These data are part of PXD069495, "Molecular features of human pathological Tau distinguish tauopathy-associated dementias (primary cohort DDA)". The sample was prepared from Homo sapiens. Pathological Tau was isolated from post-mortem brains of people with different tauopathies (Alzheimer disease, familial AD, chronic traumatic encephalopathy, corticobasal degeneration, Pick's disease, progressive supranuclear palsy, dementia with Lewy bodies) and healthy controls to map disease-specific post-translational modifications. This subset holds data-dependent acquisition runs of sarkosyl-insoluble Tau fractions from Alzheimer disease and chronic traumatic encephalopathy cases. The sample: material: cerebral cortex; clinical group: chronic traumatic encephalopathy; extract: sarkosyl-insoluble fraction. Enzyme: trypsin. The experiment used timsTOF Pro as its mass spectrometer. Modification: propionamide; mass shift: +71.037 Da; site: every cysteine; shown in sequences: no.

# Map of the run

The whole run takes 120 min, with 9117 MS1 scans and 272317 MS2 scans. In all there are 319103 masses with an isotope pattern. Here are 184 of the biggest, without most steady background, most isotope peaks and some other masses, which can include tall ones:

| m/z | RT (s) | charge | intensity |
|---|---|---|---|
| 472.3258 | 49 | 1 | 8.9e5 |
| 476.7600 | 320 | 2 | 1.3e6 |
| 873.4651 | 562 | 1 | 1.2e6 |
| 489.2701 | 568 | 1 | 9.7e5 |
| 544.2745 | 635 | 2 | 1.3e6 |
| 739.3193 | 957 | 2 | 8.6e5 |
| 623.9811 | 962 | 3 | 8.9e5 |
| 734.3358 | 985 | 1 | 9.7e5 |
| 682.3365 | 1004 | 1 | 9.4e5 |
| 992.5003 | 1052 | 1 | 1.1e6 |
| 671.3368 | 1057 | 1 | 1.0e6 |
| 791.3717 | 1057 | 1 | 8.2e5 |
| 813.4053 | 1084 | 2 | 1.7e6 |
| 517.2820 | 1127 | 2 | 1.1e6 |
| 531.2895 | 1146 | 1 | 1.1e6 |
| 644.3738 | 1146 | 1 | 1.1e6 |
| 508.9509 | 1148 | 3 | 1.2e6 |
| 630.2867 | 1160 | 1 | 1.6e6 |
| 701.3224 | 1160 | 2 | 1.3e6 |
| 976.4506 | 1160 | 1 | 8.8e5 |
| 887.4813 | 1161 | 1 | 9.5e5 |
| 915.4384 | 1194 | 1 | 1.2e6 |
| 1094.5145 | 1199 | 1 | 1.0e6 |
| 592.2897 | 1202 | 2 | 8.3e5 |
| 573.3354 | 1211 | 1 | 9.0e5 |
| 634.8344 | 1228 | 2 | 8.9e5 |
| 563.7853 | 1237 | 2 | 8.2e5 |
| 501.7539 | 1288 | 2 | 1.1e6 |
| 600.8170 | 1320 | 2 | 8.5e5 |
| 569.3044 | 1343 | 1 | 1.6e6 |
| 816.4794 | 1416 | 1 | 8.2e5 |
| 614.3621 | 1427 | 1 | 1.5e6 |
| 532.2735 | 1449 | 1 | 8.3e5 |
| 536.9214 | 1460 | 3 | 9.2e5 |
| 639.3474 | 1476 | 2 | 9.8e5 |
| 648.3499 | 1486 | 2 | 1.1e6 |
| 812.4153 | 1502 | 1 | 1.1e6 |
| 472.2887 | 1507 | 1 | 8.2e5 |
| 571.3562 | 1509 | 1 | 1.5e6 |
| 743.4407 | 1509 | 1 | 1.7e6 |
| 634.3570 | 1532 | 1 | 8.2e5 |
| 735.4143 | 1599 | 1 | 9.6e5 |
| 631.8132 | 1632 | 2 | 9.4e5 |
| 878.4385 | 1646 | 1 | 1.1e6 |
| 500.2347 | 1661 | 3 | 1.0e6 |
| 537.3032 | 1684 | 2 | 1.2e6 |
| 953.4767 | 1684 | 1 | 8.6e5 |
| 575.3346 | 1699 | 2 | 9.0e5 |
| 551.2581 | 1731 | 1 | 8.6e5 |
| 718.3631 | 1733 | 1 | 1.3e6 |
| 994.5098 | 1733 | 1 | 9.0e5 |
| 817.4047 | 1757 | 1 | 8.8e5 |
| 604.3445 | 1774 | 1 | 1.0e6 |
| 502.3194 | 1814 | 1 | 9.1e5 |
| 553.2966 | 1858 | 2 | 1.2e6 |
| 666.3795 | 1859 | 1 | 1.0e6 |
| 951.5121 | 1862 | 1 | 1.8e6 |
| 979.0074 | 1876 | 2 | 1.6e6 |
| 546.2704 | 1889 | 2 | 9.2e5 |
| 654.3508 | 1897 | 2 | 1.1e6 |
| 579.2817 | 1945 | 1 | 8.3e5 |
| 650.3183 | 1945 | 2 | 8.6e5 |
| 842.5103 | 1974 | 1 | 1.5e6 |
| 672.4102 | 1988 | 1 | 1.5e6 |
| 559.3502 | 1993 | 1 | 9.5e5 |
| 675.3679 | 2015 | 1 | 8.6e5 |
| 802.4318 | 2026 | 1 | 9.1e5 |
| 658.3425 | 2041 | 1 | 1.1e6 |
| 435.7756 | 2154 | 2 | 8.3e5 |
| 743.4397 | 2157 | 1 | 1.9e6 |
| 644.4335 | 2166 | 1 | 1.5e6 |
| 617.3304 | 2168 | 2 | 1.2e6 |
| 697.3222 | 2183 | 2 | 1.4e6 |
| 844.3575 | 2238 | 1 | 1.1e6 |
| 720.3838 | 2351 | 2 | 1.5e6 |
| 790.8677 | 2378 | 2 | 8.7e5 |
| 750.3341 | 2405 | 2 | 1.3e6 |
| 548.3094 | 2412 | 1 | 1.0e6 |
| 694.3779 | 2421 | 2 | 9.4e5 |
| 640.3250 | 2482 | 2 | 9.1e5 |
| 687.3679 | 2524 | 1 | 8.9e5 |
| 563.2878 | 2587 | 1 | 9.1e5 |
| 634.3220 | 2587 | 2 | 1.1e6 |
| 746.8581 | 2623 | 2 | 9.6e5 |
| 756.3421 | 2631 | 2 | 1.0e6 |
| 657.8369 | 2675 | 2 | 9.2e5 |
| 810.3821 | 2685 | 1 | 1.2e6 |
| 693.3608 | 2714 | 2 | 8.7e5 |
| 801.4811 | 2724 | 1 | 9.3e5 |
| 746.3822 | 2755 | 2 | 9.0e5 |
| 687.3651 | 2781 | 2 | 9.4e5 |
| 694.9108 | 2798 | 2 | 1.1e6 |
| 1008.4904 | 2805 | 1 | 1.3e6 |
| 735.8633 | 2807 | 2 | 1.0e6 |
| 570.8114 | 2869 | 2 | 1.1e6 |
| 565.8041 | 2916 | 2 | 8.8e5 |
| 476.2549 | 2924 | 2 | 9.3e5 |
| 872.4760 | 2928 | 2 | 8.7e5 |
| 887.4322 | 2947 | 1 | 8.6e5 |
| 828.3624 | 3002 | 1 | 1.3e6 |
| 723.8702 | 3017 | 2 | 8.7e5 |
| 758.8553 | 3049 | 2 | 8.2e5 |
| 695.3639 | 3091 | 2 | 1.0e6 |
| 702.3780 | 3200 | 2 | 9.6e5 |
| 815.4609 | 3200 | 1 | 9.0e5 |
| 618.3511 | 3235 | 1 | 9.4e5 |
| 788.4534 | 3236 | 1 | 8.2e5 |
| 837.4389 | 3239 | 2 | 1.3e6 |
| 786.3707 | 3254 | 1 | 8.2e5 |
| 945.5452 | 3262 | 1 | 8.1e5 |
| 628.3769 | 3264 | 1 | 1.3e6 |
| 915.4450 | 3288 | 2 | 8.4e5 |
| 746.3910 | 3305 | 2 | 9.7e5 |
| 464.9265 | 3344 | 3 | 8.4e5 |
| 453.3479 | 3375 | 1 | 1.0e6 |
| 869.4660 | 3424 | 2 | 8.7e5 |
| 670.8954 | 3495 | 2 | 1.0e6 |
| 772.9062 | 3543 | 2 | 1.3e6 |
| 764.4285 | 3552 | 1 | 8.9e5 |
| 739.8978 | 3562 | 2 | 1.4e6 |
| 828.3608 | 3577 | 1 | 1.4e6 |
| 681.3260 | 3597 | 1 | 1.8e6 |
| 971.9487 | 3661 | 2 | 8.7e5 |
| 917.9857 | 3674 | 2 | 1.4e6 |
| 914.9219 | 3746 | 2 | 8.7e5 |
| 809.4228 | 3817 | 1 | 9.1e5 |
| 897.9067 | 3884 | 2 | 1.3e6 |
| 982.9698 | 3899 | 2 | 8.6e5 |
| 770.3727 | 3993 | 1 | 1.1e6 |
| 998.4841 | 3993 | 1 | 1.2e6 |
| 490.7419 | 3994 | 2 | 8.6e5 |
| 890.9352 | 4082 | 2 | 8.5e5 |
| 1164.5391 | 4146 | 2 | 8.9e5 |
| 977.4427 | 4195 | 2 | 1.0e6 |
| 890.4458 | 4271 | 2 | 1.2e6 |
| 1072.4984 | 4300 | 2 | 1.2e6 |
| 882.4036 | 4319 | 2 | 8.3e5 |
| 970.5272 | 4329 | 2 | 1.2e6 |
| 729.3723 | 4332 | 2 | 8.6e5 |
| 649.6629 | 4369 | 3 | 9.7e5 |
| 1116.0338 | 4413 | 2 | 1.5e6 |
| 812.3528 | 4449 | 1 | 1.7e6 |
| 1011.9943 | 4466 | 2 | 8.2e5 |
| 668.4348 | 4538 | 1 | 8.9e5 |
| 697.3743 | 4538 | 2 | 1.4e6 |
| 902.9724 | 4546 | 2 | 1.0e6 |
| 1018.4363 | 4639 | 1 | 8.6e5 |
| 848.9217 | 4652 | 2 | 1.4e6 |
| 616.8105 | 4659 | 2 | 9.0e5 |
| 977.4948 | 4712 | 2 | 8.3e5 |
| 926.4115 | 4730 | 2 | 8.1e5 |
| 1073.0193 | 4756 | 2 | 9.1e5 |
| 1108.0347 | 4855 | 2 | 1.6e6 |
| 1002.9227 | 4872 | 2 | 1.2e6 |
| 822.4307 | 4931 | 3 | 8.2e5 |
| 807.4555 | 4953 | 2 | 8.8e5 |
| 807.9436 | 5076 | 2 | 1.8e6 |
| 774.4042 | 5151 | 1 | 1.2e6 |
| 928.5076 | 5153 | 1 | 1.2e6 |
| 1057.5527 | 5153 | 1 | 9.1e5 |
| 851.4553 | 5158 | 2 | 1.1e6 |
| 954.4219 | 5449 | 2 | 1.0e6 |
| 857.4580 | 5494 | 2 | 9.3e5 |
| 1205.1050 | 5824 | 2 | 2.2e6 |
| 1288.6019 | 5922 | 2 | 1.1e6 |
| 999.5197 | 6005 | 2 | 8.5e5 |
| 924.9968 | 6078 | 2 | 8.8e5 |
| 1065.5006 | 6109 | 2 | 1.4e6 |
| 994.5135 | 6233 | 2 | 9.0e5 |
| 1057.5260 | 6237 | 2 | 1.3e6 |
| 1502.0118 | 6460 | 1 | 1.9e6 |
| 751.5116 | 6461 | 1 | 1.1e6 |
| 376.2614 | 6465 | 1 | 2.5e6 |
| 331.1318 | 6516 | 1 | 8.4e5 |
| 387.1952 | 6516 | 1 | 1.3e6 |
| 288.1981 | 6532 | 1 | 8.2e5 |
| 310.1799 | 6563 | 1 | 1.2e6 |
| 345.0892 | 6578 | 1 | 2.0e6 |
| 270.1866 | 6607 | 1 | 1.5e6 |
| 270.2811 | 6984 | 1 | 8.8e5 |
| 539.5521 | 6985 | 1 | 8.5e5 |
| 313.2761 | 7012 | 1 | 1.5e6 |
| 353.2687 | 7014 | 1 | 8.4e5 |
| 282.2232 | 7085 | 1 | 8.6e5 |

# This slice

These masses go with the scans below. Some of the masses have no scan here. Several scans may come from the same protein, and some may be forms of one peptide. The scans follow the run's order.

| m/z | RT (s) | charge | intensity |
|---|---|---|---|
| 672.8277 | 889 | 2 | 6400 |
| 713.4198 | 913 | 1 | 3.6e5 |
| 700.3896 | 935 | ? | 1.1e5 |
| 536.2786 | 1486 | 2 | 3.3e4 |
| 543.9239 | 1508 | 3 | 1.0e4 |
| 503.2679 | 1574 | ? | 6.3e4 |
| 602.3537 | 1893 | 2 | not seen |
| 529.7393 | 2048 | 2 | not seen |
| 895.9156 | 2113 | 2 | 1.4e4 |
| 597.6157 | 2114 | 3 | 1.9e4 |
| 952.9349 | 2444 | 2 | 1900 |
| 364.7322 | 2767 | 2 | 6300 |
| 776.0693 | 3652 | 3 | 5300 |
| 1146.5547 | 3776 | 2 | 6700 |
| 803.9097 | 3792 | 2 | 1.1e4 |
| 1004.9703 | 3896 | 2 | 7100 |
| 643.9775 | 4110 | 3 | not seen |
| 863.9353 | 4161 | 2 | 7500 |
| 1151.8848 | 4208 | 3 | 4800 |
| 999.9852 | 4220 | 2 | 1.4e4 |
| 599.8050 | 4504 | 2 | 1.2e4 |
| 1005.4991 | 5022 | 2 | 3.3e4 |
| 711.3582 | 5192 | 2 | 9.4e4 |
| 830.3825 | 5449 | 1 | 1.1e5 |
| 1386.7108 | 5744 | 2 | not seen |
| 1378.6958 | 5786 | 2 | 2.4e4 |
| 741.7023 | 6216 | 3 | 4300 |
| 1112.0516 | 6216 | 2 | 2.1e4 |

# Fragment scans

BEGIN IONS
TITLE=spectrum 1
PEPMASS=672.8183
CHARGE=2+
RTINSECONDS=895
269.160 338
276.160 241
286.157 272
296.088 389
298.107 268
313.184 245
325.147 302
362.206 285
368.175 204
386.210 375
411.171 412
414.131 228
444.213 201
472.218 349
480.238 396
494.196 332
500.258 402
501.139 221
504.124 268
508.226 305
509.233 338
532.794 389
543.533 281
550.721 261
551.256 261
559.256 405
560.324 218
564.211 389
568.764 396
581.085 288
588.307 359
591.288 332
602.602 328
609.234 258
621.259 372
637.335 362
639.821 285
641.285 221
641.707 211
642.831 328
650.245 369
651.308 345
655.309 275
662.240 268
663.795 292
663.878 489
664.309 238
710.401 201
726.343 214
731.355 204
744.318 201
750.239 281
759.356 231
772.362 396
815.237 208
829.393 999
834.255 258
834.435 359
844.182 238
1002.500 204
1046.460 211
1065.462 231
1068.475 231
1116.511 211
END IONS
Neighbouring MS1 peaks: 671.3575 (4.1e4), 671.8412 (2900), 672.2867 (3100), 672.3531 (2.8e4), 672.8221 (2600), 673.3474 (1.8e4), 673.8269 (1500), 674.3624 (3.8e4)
Ranked matches: {"LDASEGGGGTNPGGR": 0.90}
From: Protocadherin-7 (PCDH7, O60245)
Peaks accounted for: 386.21 is y4, 500.26 is y5, 663.80 is precursor-H2O²⁺, 664.31 is precursor-NH3²⁺, 744.32 is b9, 772.36 is y9, 829.39 is y10, 1116.51 is y13

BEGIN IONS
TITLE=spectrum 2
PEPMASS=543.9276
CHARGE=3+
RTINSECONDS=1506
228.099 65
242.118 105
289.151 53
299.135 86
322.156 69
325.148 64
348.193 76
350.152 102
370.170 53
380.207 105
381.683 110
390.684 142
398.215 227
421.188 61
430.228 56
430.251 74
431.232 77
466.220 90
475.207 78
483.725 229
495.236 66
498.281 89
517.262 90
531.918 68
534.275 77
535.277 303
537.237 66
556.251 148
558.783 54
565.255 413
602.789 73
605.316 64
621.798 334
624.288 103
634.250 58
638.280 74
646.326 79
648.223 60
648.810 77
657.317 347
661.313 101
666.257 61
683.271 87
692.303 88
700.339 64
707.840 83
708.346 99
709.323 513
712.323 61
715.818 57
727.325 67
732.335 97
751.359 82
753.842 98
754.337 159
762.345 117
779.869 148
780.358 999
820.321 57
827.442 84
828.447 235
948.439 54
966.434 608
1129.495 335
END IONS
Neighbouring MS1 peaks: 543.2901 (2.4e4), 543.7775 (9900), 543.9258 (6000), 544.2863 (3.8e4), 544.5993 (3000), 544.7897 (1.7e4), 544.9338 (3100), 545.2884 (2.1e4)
Ranked matches: {"AGSTALYWACHGGHK": 0.99}
From: Osteoclast-stimulating factor 1 (OSTF1, Q92882)
Peaks accounted for: 299.14 is b4-H2O, 322.16 is YW-CO internal, 348.19 is ALY internal, 350.15 is YW internal, 370.17 is b5-H2O, 380.21 is y4-H2O, 390.68 is y7²⁺, 398.22 is y4, 421.19 is YWA internal, 475.21 is y8-NH3²⁺, 483.73 is y8²⁺, 534.28 is ALYW internal, 535.28 is y5, 565.26 is y9²⁺, 621.80 is y10²⁺, 646.33 is b7-H2O, 648.81 is y11-NH3²⁺, 657.32 is y11²⁺, 692.30 is y6-NH3, 707.84 is y12²⁺, 708.35 is y12²⁺ iso1, 709.32 is y6, 751.36 is y13²⁺, 779.87 is y14²⁺, 780.36 is y7, 966.43 is y8, 1129.50 is y9

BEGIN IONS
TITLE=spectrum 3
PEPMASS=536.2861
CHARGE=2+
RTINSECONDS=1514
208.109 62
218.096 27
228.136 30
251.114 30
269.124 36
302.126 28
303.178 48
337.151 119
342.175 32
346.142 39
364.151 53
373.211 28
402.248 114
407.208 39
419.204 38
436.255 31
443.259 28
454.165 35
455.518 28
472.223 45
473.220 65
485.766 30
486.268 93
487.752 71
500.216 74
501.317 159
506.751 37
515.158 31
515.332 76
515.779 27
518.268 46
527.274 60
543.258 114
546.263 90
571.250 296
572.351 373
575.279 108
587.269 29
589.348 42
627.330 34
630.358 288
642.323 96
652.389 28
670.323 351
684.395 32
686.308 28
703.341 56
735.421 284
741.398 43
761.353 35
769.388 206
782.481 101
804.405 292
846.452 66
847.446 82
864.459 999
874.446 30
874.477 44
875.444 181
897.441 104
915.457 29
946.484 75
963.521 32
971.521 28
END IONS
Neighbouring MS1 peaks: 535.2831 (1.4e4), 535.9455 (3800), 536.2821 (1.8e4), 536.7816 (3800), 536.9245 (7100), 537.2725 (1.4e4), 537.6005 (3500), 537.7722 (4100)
Ranked matches: unidentified

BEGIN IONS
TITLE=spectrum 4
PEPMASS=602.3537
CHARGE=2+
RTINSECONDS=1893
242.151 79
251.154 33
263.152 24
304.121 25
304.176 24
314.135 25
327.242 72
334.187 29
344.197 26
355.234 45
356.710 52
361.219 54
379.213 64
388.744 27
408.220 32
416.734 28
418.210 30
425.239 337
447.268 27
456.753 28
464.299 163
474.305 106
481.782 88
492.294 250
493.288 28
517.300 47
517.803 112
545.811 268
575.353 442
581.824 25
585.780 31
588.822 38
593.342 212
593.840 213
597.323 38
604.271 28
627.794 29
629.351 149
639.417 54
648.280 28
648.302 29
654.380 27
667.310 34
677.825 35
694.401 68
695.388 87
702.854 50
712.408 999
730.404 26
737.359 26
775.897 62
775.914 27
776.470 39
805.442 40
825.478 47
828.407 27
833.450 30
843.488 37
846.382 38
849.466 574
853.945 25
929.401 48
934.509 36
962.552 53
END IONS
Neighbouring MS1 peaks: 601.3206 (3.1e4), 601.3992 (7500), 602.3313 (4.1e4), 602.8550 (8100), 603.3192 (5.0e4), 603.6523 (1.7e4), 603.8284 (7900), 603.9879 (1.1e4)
Ranked matches: {"LGAIHHTISVR": 0.99}
From: Neuronal cell adhesion molecule (NRCAM, Q92823)
Peaks accounted for: 242.15 is b3, 327.24 is a4, 344.20 is y3-NH3, 355.23 is b4, 356.71 is y6²⁺, 361.22 is y3, 425.24 is y7²⁺, 456.75 is b9-H2O²⁺, 464.30 is a5, 474.31 is y4, 481.78 is y8²⁺, 492.29 is b5, 517.30 is y9²⁺, 545.81 is y10²⁺, 575.35 is y5, 593.34 is precursor-H2O²⁺, 593.84 is precursor-NH3²⁺, 629.35 is b6, 694.40 is y6-H2O, 695.39 is y6-NH3, 712.41 is y6, 730.40 is b7, 825.48 is b8-H2O, 843.49 is b8, 849.47 is y7, 962.55 is y8

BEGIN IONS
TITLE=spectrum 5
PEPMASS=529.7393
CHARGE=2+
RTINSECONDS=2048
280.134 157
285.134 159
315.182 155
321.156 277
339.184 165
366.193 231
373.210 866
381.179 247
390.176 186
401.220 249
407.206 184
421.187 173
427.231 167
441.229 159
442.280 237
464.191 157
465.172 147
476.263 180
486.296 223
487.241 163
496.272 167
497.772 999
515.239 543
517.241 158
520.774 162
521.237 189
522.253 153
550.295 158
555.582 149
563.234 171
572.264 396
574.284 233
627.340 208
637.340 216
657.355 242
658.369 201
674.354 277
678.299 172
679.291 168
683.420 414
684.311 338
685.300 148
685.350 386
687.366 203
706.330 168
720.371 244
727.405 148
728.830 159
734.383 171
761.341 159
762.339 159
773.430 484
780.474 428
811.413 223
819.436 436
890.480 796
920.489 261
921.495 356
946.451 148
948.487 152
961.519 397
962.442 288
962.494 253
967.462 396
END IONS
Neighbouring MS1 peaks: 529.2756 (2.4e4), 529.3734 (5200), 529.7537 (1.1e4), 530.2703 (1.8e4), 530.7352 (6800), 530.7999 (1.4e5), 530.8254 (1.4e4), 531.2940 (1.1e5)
Ranked matches: {"GSMVSFECK": 0.90}
From: Neuronal cell adhesion molecule (NRCAM, Q92823)
Peaks accounted for: 321.16 is y2, 684.31 is y5
Another precursor seems to contribute: HFVGMLPEK (2+, m/z 529.28): 285.13 is b2, 373.21 is y3, 572.26 is b5, 674.35 is y6, 685.35 is b6, 920.49 is y8

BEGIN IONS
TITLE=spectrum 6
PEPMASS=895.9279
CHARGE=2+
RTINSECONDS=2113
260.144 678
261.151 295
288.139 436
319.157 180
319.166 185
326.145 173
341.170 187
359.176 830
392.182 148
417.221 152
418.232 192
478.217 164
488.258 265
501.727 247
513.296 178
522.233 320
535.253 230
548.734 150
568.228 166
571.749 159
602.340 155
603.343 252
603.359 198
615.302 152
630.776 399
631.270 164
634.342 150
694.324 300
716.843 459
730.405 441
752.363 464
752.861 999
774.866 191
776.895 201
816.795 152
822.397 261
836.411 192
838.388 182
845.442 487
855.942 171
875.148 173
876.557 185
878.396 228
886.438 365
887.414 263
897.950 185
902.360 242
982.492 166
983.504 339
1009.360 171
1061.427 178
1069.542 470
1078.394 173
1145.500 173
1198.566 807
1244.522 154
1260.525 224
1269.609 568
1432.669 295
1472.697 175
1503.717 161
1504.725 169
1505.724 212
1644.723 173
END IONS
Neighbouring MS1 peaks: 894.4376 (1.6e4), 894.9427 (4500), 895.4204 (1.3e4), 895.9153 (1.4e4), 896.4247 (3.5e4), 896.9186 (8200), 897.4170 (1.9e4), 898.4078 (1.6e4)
Ranked matches: {"CIAYAESHDQALVGDK": 0.99}
From: 1,4-alpha-glucan-branching enzyme (GBE1, Q04446)
Peaks accounted for: 260.14 is a2, 288.14 is b2, 319.16 is y3, 341.17 is b3-H2O, 359.18 is b3, 418.23 is y4, 513.30 is y5-H2O, 522.23 is b4, 602.34 is y6, 630.78 is b11²⁺, 716.84 is y13²⁺, 730.41 is y7, 752.36 is y14²⁺, 845.44 is y8, 887.41 is precursor-NH3²⁺, 982.49 is y9, 1061.43 is b9, 1069.54 is y10, 1198.57 is y11, 1260.53 is b11, 1269.61 is y12, 1432.67 is y13, 1472.70 is b13, 1503.72 is y14, 1504.73 is y14 iso1, 1505.72 is y14 iso2, 1644.72 is b15

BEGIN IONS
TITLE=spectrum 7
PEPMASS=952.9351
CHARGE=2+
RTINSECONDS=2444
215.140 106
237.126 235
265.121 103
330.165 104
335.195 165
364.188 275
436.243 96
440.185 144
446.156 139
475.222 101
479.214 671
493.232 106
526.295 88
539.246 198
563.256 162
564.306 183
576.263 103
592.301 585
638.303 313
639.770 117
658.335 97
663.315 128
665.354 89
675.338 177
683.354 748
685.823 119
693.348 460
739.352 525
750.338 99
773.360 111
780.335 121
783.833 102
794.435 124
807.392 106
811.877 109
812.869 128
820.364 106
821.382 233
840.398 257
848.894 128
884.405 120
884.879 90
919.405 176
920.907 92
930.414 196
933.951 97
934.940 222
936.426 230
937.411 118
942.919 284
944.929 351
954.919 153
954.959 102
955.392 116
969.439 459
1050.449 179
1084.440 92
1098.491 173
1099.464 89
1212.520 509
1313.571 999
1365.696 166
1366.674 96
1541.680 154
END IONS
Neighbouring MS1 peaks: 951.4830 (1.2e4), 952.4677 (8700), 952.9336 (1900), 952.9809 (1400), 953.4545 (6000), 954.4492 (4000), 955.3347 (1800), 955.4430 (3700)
Ranked matches: {"TYVDLTNEETTDSTTSK": 0.99}
From: Tyrosyl-DNA phosphodiesterase 2 (TDP2, O95551)
Peaks accounted for: 215.14 is LT internal, 237.13 is a2, 265.12 is b2, 330.17 is DLT internal, 335.20 is y3, 364.19 is b3, 436.24 is y4, 479.21 is b4, 564.31 is a5, 592.30 is b5, 638.30 is y6, 665.35 is a6, 675.34 is b6-H2O, 693.35 is b6, 739.35 is y7, 807.39 is b7, 811.88 is y15-H2O²⁺, 840.40 is y8, 919.41 is b8-NH3, 936.43 is b8, 969.44 is y9, 1098.49 is y10, 1212.52 is y11, 1313.57 is y12, 1541.68 is y14

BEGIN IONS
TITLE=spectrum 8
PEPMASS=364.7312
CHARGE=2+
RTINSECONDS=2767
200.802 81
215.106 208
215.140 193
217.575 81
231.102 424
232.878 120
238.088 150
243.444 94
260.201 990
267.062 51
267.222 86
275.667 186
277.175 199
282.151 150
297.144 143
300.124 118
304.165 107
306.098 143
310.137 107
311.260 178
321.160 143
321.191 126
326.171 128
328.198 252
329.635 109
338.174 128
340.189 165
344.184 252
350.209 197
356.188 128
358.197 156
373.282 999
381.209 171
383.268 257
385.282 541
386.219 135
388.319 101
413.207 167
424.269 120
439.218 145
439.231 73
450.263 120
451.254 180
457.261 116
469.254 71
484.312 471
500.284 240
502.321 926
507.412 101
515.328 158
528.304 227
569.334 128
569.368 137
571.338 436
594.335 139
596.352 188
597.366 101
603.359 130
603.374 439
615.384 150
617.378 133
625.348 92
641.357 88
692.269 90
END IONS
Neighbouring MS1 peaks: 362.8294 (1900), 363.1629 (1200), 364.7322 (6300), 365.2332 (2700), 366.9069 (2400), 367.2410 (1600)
Ranked matches: not identified

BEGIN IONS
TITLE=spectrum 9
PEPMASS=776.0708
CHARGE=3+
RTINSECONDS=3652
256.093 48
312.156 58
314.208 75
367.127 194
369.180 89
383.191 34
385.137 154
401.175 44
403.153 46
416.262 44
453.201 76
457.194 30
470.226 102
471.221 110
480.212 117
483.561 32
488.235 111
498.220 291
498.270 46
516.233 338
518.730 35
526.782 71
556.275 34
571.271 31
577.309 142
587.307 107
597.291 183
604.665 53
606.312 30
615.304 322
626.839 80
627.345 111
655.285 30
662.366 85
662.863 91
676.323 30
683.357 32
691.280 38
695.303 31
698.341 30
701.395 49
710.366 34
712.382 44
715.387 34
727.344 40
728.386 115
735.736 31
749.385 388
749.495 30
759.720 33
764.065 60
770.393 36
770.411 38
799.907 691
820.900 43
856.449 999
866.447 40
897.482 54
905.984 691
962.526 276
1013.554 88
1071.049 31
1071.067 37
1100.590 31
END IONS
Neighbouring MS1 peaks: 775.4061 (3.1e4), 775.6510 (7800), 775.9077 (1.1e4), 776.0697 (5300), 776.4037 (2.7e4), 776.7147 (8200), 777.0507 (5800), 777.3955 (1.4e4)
Ranked matches: {"EGDTLVLTCAVTGNPRPN[+0.9840]QIR": 0.80, "EGDTLVLTCAVTGN[+0.9840]PRPNQIR": 0.10}
From: Cell adhesion molecule 4 (CADM4, Q8NFZ8)
Fragments explained for the leading candidate: 314.21 is TLV internal, 385.14 is b4-H2O, 403.15 is b4, 416.26 is y3, 488.24 is a5, 498.22 is b5-H2O, 498.27 is y8²⁺, 516.23 is b5, 526.78 is y9²⁺, 577.31 is y10²⁺, 587.31 is a6, 597.29 is b6-H2O, 615.30 is b6, 626.84 is y11²⁺, 627.35 is y11²⁺ iso1, 662.37 is y12²⁺, 662.86 is y12²⁺ iso1, 710.37 is b7-H2O, 728.39 is b7, 749.39 is y13²⁺, 770.39 is precursor-NH3³⁺, 799.91 is y14²⁺, 856.45 is y15²⁺, 897.48 is y16-NH3²⁺, 905.98 is y16²⁺, 962.53 is y17²⁺

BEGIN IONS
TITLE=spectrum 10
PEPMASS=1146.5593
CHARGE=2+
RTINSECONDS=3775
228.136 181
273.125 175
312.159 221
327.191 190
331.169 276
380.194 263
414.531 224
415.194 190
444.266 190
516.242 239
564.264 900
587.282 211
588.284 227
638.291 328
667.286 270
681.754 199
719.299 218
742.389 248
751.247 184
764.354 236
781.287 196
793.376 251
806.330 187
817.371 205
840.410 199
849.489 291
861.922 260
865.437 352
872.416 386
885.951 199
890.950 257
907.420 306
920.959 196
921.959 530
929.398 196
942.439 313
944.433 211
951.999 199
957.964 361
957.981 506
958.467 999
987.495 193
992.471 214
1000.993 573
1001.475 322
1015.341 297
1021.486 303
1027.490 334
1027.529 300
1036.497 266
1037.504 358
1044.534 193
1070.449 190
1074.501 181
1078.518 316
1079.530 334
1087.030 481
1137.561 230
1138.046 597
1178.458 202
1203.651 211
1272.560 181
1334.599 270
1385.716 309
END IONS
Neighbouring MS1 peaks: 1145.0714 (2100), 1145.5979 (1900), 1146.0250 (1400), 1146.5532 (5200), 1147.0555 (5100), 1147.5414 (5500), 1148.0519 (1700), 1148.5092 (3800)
Ranked matches: {"VGGTKPAGGDFGEVLNSAANASATT": 0.90}
From: Tumor protein D52 (TPD52, P55327)
Peaks accounted for: 564.26 is y6, 587.28 is b13²⁺, 793.38 is y9, 840.41 is b10, 907.42 is y10, 921.96 is b20²⁺, 987.50 is b11, 992.47 is b22-NH3²⁺, 1000.99 is b22²⁺, 1027.49 is b12-NH3, 1036.50 is b23²⁺, 1044.53 is b12, 1078.52 is b24-NH3²⁺, 1087.03 is b24²⁺, 1137.56 is precursor-H2O²⁺, 1138.05 is precursor-NH3²⁺, 1385.72 is b15

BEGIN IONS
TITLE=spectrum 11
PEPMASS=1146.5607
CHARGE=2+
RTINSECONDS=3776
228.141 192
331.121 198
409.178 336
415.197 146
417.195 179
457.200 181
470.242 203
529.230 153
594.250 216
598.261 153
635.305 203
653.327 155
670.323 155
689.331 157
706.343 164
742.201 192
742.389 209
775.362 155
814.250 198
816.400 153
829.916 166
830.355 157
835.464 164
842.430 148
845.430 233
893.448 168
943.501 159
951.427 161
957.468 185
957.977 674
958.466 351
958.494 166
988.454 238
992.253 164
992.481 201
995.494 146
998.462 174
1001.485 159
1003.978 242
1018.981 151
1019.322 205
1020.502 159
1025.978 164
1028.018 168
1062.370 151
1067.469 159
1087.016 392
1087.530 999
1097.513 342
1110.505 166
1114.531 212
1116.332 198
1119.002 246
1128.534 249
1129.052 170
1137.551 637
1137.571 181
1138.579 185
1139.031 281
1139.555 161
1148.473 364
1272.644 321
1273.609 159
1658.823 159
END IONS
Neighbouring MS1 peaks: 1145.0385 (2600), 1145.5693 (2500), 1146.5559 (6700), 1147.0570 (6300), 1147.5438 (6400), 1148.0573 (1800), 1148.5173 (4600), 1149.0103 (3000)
Ranked matches: {"VGGTKPAGGDFGEVLNSAANASATT": 0.60}
From: Tumor protein D52 (TPD52, P55327), if the peptide is right
Peaks accounted for: 635.31 is y7, 706.34 is y8, 775.36 is y9-H2O, 957.47 is b21²⁺, 992.48 is b22-NH3²⁺, 1020.50 is y11, 1028.02 is b23-NH3²⁺, 1087.02 is b24²⁺, 1137.55 is precursor-H2O²⁺, 1272.64 is b14

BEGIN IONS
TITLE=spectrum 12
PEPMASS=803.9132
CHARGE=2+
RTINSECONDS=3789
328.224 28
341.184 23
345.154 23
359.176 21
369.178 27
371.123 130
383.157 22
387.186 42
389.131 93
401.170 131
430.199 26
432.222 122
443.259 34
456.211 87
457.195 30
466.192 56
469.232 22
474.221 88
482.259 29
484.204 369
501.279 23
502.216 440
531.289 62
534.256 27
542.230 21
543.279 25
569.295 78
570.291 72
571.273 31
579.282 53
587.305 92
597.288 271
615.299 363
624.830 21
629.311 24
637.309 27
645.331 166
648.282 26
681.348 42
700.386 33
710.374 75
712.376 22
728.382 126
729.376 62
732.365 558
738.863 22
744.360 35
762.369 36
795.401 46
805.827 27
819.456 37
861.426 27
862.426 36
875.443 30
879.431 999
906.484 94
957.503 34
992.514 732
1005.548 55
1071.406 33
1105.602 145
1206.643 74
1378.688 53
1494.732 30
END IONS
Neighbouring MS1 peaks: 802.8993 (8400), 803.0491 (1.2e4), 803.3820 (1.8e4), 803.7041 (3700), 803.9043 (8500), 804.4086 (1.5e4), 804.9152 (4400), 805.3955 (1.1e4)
Ranked matches: {"IDGDTIIFSNVQER": 0.99}
From: Neuronal cell adhesion molecule (NRCAM, Q92823)
Peaks accounted for: 328.22 is TII internal, 383.16 is b4-H2O, 387.19 is GDTI internal, 389.13 is DGDT internal, 401.17 is b4, 432.22 is y3, 474.22 is a5, 484.20 is b5-H2O, 502.22 is b5, 531.29 is y4, 587.31 is a6, 597.29 is b6-H2O, 615.30 is b6, 645.33 is y5, 700.39 is a7, 710.37 is b7-H2O, 728.38 is b7, 732.37 is y6, 795.40 is precursor-NH3²⁺, 861.43 is y7-H2O, 875.44 is b8, 879.43 is y7, 992.51 is y8, 1105.60 is y9, 1206.64 is y10, 1378.69 is y12

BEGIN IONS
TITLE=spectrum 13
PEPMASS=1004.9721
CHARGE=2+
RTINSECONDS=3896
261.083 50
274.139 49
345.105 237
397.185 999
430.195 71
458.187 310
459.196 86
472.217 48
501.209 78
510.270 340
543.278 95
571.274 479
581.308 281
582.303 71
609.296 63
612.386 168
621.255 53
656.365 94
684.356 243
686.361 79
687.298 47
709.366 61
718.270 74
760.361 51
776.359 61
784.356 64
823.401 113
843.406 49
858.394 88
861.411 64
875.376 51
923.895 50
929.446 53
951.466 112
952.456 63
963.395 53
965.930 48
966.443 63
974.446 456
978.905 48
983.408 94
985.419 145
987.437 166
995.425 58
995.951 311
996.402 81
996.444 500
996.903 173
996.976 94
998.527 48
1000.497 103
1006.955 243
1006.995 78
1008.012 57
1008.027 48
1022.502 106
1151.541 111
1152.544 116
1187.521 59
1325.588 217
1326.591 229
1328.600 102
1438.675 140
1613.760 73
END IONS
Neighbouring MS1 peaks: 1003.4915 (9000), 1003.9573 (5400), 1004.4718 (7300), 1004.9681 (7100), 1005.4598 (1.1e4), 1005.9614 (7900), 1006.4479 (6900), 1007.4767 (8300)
Ranked matches: {"DDGGIIICEAQNQALPSGH": 0.99}
From: Cell adhesion molecule 4 (CADM4, Q8NFZ8)
Peaks accounted for: 345.11 is b4, 397.19 is y4, 430.20 is a5, 458.19 is b5, 510.27 is y5, 543.28 is a6, 571.27 is b6, 581.31 is y6, 656.37 is a7, 684.36 is b7, 709.37 is y7, 823.40 is y8, 858.39 is b8, 951.47 is y9, 987.44 is b9, 995.95 is precursor-H2O²⁺, 996.44 is precursor-NH3²⁺, 1022.50 is y10, 1151.54 is y11, 1152.54 is y11 iso1, 1325.59 is y12, 1326.59 is y12 iso1, 1438.68 is y13

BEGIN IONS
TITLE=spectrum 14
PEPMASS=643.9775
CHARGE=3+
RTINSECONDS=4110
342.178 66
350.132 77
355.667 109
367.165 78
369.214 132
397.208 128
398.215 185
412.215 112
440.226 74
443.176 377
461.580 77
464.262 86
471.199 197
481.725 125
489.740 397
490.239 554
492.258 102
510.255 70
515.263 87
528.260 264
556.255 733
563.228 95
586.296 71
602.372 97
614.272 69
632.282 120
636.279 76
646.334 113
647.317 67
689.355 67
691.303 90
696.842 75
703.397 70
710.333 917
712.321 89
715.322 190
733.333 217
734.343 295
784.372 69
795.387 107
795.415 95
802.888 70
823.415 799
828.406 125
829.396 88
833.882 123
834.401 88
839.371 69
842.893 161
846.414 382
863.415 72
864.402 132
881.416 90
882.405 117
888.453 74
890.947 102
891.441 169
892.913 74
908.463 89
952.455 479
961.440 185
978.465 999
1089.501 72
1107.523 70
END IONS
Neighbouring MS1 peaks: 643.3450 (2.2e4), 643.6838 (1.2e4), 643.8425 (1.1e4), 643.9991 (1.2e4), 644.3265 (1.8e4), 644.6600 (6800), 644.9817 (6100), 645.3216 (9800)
Ranked matches: {"THGM[+15.9949]LPGLEPFSHYTLN": 0.98}
From: Neuronal cell adhesion molecule (NRCAM, Q92823)
Peaks accounted for: 355.67 is b7²⁺, 397.21 is PGLE internal, 412.22 is b8²⁺, 443.18 is b4, 489.74 is y8²⁺, 492.26 is b5-CH4SO, 510.26 is y4, 515.26 is HYTL internal, 528.26 is a5, 556.26 is b5, 632.28 is PFSHY internal, 646.33 is b7-CH4SO, 647.32 is y5, 710.33 is b7, 733.33 is PFSHYT internal, 734.34 is y6, 795.42 is a8, 823.42 is b8, 833.88 is b15-H2O²⁺, 842.89 is b15²⁺, 846.41 is y15²⁺, 863.42 is y7-H2O, 864.40 is y7-NH3, 881.42 is y7, 888.45 is b9-CH4SO, 952.46 is b9, 961.44 is y8-NH3, 978.47 is y8, 1089.50 is y9-H2O, 1107.52 is y9

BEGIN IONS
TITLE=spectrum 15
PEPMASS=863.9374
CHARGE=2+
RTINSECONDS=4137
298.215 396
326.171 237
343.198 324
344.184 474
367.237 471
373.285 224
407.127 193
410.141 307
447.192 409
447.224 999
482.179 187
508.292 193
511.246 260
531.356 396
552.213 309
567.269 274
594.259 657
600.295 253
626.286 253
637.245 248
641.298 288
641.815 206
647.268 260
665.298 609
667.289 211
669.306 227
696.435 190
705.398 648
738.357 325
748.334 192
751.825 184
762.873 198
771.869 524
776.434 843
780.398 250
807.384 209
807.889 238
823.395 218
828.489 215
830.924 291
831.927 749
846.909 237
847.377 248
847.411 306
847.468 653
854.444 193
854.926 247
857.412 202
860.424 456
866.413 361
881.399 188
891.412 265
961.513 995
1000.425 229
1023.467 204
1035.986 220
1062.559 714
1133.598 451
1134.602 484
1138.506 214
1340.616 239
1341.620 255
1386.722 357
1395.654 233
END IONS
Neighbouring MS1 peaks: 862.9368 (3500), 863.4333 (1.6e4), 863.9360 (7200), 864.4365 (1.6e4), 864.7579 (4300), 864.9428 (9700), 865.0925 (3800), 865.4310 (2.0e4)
Ranked matches: {"LAFDM[+15.9949]ATNAACASLLK": 0.99}
From: Osteoclast-stimulating factor 1 (OSTF1, Q92882)
Peaks accounted for: 373.29 is y3, 410.14 is FDM[+15.9949] internal, 447.22 is b4, 531.36 is y5, 594.26 is b5, 665.30 is b6, 705.40 is y6, 748.33 is b7-H2O, 762.87 is y14-H2O²⁺, 771.87 is y14²⁺, 776.43 is y7, 807.38 is y15²⁺, 807.89 is y15²⁺ iso1, 831.93 is precursor-CH4SO²⁺, 847.47 is y8, 854.93 is precursor-H2O²⁺, 961.51 is y9, 1062.56 is y10, 1133.60 is y11, 1134.60 is y11 iso1, 1395.65 is y13

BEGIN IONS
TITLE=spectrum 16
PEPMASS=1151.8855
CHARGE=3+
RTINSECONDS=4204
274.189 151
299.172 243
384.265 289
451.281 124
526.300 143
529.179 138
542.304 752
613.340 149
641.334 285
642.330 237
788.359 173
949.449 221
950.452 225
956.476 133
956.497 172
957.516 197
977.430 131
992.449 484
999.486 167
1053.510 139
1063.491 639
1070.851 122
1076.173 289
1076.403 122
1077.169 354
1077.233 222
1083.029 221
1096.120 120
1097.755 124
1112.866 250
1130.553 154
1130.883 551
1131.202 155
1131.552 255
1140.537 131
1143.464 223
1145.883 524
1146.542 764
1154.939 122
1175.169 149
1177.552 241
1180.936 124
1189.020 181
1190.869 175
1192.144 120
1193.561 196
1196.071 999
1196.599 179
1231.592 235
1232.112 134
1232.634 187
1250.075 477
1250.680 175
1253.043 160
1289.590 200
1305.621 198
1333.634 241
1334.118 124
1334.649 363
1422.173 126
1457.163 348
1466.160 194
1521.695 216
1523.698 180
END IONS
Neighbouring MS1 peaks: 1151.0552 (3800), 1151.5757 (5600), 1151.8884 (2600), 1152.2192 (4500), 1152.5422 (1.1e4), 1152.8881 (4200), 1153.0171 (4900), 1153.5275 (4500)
Ranked matches: {"VQALNDM[+15.9949]GFAPEPAVVM[+31.9898]GHSGEDLPMVAPGNVR": 0.25, "VQALNDM[+15.9949]GFAPEPAVVMGHSGEDLPM[+31.9898]VAPGNVR": 0.15}
From: Neuronal cell adhesion molecule (NRCAM, Q92823), if the peptide is right
Fragments explained for the leading candidate: 274.19 is y2, 299.17 is b3, 526.30 is b5, 542.30 is y5, 613.34 is y6, 641.33 is b6, 788.36 is b7, 949.45 is y18²⁺, 992.45 is b9, 999.49 is b10-CH4SO, 1063.49 is b10, 1076.17 is y31³⁺, 1083.03 is y21²⁺, 1130.55 is precursor-CH4SO³⁺, 1130.88 is precursor-CH4SO³⁺ iso1, 1145.88 is precursor-H2O³⁺, 1196.07 is y23²⁺, 1231.59 is y24²⁺, 1289.59 is b12, 1333.63 is y26²⁺, 1521.70 is y29²⁺

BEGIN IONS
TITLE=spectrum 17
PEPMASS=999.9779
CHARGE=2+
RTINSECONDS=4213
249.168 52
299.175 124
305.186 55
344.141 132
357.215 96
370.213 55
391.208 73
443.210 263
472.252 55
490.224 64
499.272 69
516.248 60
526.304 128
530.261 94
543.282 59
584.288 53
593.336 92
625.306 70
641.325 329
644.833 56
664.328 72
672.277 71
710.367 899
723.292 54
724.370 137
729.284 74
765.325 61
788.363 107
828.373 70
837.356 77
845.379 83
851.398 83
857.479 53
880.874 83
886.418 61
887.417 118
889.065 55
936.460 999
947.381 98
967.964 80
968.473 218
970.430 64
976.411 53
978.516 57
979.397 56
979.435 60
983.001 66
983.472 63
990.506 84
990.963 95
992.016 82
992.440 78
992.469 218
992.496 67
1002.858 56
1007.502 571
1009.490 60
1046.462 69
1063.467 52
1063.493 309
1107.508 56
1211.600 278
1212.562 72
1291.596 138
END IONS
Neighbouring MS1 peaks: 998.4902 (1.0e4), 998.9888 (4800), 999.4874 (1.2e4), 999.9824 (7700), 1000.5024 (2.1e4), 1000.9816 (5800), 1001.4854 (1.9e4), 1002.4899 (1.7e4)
Ranked matches: {"VQALNDM[+15.9949]GFAPEPAVVMGH": 0.99}
From: Neuronal cell adhesion molecule (NRCAM, Q92823)
Peaks accounted for: 299.18 is b3, 344.14 is y3, 443.21 is y4, 526.30 is b5, 593.34 is PEPAVV internal, 641.33 is b6, 710.37 is y7, 724.37 is b7-CH4SO, 788.36 is b7, 845.38 is b8, 886.42 is y17²⁺, 936.46 is y9, 990.96 is precursor-H2O²⁺, 992.44 is b9, 1007.50 is y10, 1046.46 is b10-NH3, 1063.49 is b10, 1211.60 is y12

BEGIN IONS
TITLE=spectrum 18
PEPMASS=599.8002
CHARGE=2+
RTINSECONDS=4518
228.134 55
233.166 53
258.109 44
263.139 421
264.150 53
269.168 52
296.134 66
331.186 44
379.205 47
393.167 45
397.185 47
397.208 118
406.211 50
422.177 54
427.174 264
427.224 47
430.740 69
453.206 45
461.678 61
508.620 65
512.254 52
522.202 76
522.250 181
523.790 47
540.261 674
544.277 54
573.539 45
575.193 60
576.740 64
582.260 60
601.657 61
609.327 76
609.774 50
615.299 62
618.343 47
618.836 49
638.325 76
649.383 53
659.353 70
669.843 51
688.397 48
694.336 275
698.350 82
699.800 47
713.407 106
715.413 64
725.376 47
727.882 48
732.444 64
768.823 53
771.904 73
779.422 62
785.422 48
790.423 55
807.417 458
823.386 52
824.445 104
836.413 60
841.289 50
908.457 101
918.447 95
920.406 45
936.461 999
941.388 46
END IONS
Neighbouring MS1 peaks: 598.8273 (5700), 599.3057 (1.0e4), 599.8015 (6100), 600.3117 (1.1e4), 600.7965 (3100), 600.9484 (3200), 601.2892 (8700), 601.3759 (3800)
Ranked matches: {"THGMLPGLEPF": 0.99}
From: Neuronal cell adhesion molecule (NRCAM, Q92823)
Peaks accounted for: 263.14 is y2, 296.13 is b3, 397.21 is PGLE internal, 427.17 is b4, 522.25 is b5-H2O, 540.26 is b5, 544.28 is y5-H2O, 694.34 is b7, 779.42 is a8, 807.42 is b8, 918.45 is b9-H2O, 936.46 is b9

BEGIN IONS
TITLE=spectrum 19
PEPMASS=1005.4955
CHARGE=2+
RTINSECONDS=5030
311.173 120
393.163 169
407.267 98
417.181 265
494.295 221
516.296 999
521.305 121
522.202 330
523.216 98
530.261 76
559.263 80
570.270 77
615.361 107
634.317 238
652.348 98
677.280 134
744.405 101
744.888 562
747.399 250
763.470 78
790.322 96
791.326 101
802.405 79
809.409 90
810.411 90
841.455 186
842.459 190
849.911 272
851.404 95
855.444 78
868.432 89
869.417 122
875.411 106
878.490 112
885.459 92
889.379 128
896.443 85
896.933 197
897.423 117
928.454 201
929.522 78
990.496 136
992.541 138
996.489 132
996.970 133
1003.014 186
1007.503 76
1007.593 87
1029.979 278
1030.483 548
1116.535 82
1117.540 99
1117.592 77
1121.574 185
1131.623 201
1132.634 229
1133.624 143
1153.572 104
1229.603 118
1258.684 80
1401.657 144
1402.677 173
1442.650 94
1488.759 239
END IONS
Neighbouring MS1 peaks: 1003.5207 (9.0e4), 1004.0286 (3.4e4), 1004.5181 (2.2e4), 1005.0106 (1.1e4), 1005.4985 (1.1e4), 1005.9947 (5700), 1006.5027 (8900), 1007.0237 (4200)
Ranked matches: {"AFCEPGNVENN[+0.9840]GVLSFIK": 0.95}
From: Tyrosine--tRNA ligase, cytoplasmic (YARS1, P54577)
Peaks accounted for: 393.16 is b3, 407.27 is y3, 494.30 is y4, 522.20 is b4, 744.89 is y14²⁺, 763.47 is y7, 790.32 is b7, 809.41 is y15²⁺, 878.49 is y8, 889.38 is b8, 896.44 is y16²⁺, 992.54 is y9, 996.49 is precursor-H2O²⁺, 996.97 is precursor-NH3²⁺, 1121.57 is y10, 1488.76 is y14

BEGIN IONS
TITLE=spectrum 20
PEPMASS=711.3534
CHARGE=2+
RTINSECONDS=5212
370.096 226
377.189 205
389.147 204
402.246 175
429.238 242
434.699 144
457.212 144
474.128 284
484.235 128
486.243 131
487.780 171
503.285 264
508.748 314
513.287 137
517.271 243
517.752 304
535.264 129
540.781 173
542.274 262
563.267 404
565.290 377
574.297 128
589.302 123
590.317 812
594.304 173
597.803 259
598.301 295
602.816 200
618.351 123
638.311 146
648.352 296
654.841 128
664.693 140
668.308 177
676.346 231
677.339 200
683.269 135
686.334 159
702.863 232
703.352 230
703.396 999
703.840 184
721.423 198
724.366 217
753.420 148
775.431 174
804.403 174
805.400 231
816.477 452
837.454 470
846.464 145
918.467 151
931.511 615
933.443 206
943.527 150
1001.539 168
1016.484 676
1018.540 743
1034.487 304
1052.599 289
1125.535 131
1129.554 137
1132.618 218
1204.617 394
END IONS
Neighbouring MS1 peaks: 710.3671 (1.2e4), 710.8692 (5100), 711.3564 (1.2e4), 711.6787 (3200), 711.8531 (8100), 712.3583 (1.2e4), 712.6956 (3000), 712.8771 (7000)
Ranked matches: unidentified
A peptide near this m/z would explain some peaks: SEWSDLLSDLQK (2+, m/z 710.85): 503.29 is y4, 590.32 is y5, 703.40 is y6, 816.48 is y7, 931.51 is y8, 1018.54 is y9, 1204.62 is y10

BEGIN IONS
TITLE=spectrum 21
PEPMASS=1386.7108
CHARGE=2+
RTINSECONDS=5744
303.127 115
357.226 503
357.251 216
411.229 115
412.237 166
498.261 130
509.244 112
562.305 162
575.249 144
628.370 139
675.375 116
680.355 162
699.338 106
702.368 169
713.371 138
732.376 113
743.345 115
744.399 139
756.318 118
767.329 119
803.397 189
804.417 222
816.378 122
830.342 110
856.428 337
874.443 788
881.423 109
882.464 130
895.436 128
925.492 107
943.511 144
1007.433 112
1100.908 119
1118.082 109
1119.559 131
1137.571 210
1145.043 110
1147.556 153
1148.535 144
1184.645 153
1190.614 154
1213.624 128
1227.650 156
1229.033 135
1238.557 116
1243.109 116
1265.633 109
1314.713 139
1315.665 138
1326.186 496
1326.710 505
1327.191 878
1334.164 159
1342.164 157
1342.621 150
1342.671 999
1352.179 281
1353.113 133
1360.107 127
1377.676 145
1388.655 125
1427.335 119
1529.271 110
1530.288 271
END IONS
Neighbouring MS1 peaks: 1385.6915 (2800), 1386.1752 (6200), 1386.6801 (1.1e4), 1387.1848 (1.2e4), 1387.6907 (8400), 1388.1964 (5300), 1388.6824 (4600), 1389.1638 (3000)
Ranked matches: none found

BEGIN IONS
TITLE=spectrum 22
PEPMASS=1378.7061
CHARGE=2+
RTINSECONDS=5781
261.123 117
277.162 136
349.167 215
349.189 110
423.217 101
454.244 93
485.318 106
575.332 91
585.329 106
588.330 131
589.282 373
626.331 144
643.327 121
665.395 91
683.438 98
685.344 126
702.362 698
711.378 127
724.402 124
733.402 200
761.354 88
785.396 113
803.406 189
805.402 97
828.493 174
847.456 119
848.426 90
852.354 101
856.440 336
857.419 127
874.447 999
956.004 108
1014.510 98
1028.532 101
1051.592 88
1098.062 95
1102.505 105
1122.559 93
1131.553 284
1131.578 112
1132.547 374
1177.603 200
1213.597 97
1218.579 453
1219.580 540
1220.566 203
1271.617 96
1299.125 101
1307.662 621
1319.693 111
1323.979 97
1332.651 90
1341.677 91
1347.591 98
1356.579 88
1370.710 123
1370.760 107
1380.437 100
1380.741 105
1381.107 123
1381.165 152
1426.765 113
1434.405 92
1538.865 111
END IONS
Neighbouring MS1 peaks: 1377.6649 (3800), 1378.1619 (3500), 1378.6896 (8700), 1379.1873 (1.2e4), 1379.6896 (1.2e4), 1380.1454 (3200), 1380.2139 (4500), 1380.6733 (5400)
Ranked matches: {"AAPYWITAPQNLVLSPGEDGTLICR": 0.99}
From: Neuronal cell adhesion molecule (NRCAM, Q92823)
Peaks accounted for: 261.12 is PY internal, 349.17 is y2, 575.33 is y4, 589.28 is b5, 665.40 is PQNLVL internal, 702.36 is b6, 733.40 is y6, 785.40 is b7-H2O, 803.41 is b7, 848.43 is y7, 856.44 is b8-H2O, 874.45 is b8, 1131.55 is y10, 1132.55 is y10 iso1, 1177.60 is y21²⁺, 1213.60 is b11, 1218.58 is y11, 1219.58 is y11 iso1, 1307.66 is y23²⁺, 1538.87 is b14

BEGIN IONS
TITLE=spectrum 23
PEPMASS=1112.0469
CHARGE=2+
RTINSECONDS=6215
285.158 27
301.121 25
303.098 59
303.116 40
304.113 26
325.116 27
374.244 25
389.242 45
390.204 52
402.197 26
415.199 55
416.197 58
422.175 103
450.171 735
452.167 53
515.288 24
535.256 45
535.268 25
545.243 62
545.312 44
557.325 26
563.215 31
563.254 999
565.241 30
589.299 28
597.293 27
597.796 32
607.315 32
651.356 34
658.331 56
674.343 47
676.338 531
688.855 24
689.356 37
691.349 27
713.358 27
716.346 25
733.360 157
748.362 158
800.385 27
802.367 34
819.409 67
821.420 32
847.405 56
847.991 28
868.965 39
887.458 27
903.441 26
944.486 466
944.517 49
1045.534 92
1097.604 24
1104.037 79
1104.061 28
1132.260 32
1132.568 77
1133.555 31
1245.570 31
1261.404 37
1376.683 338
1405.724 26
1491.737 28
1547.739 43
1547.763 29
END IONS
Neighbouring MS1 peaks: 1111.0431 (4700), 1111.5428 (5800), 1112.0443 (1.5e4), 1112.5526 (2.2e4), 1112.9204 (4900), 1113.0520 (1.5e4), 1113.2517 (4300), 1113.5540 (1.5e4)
Ranked matches: {"[+42.0106]-MEFLLGNPFSTPVGQCLEK": 0.99}
From: TOM1-like protein 2 (TOM1L2, Q6ZVM7)
Peaks accounted for: 285.16 is LGN internal, 303.10 is b2, 374.24 is FLL internal, 389.24 is y3, 390.20 is EFL internal, 416.20 is QCL internal, 422.18 is a3, 450.17 is b3, 535.26 is a4, 545.24 is b4-H2O, 563.25 is b4, 658.33 is b5-H2O, 676.34 is b5, 688.86 is y12²⁺, 689.36 is y12²⁺ iso1, 691.35 is y5, 733.36 is b6, 748.36 is y6, 819.41 is a7, 847.41 is b7, 887.46 is y16²⁺, 944.49 is y8, 1045.53 is y9, 1132.57 is y10, 1376.68 is y12, 1547.76 is y14

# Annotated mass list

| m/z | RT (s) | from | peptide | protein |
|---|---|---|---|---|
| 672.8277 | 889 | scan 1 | LDASEGGGGTNPGGR | PCDH7 |
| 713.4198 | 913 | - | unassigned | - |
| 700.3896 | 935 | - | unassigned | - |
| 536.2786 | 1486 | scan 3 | unassigned | - |
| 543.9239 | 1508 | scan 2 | AGSTALYWACHGGHK | OSTF1 |
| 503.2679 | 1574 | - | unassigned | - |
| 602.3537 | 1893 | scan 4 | LGAIHHTISVR | NRCAM |
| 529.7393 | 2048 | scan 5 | GSMVSFECK | NRCAM |
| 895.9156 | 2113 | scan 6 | CIAYAESHDQALVGDK | GBE1 |
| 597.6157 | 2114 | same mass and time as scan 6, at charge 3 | CIAYAESHDQALVGDK | GBE1 |
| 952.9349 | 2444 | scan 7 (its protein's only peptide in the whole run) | TYVDLTNEETTDSTTSK | TDP2 (rests on one peptide) |
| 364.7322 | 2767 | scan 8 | unassigned | - |
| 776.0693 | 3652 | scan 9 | EGDTLVLTCAVTGNPRPN[+0.9840]QIR (site uncertain) | CADM4 |
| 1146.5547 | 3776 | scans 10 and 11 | VGGTKPAGGDFGEVLNSAANASATT | TPD52 |
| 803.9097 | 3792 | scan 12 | IDGDTIIFSNVQER | NRCAM |
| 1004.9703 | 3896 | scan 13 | DDGGIIICEAQNQALPSGH | CADM4 |
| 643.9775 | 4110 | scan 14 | THGM[+15.9949]LPGLEPFSHYTLN | NRCAM |
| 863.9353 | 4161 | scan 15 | LAFDM[+15.9949]ATNAACASLLK | OSTF1 |
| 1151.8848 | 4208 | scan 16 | VQALNDM[+15.9949]GFAPEPAVVM[+31.9898]GHSGEDLPMVAPGNVR (only a guess) | NRCAM, if the peptide is right |
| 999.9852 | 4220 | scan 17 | VQALNDM[+15.9949]GFAPEPAVVMGH | NRCAM |
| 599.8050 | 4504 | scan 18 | THGMLPGLEPF | NRCAM |
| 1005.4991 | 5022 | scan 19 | AFCEPGNVENN[+0.9840]GVLSFIK | YARS1 |
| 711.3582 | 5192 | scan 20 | unassigned | - |
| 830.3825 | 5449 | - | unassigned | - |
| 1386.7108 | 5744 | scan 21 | unassigned | - |
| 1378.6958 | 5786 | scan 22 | AAPYWITAPQNLVLSPGEDGTLICR | NRCAM |
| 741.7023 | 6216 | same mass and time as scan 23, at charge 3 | [+42.0106]-MEFLLGNPFSTPVGQCLEK | TOM1L2 |
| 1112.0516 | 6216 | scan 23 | [+42.0106]-MEFLLGNPFSTPVGQCLEK | TOM1L2 |

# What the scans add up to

- Scans 2 and 15: 2 peptides of Osteoclast-stimulating factor 1 (OSTF1, Q92882). These scans cover residues 105-119 and 175-190 of its 214 residues.
- Scans 4, 5, 12, 14, 17, 18 and 22: 7 peptides of Neuronal cell adhesion molecule (NRCAM, Q92823). These scans cover residues 346-356, 359-383, 412-425, 560-568, 821-839 and 911-927 of its 1304 residues. Scan 16 may belong here too.
- Scans 9 and 13: 2 peptides of Cell adhesion molecule 4 (CADM4, Q8NFZ8). These scans cover residues 192-210 and 237-257 of its 388 residues.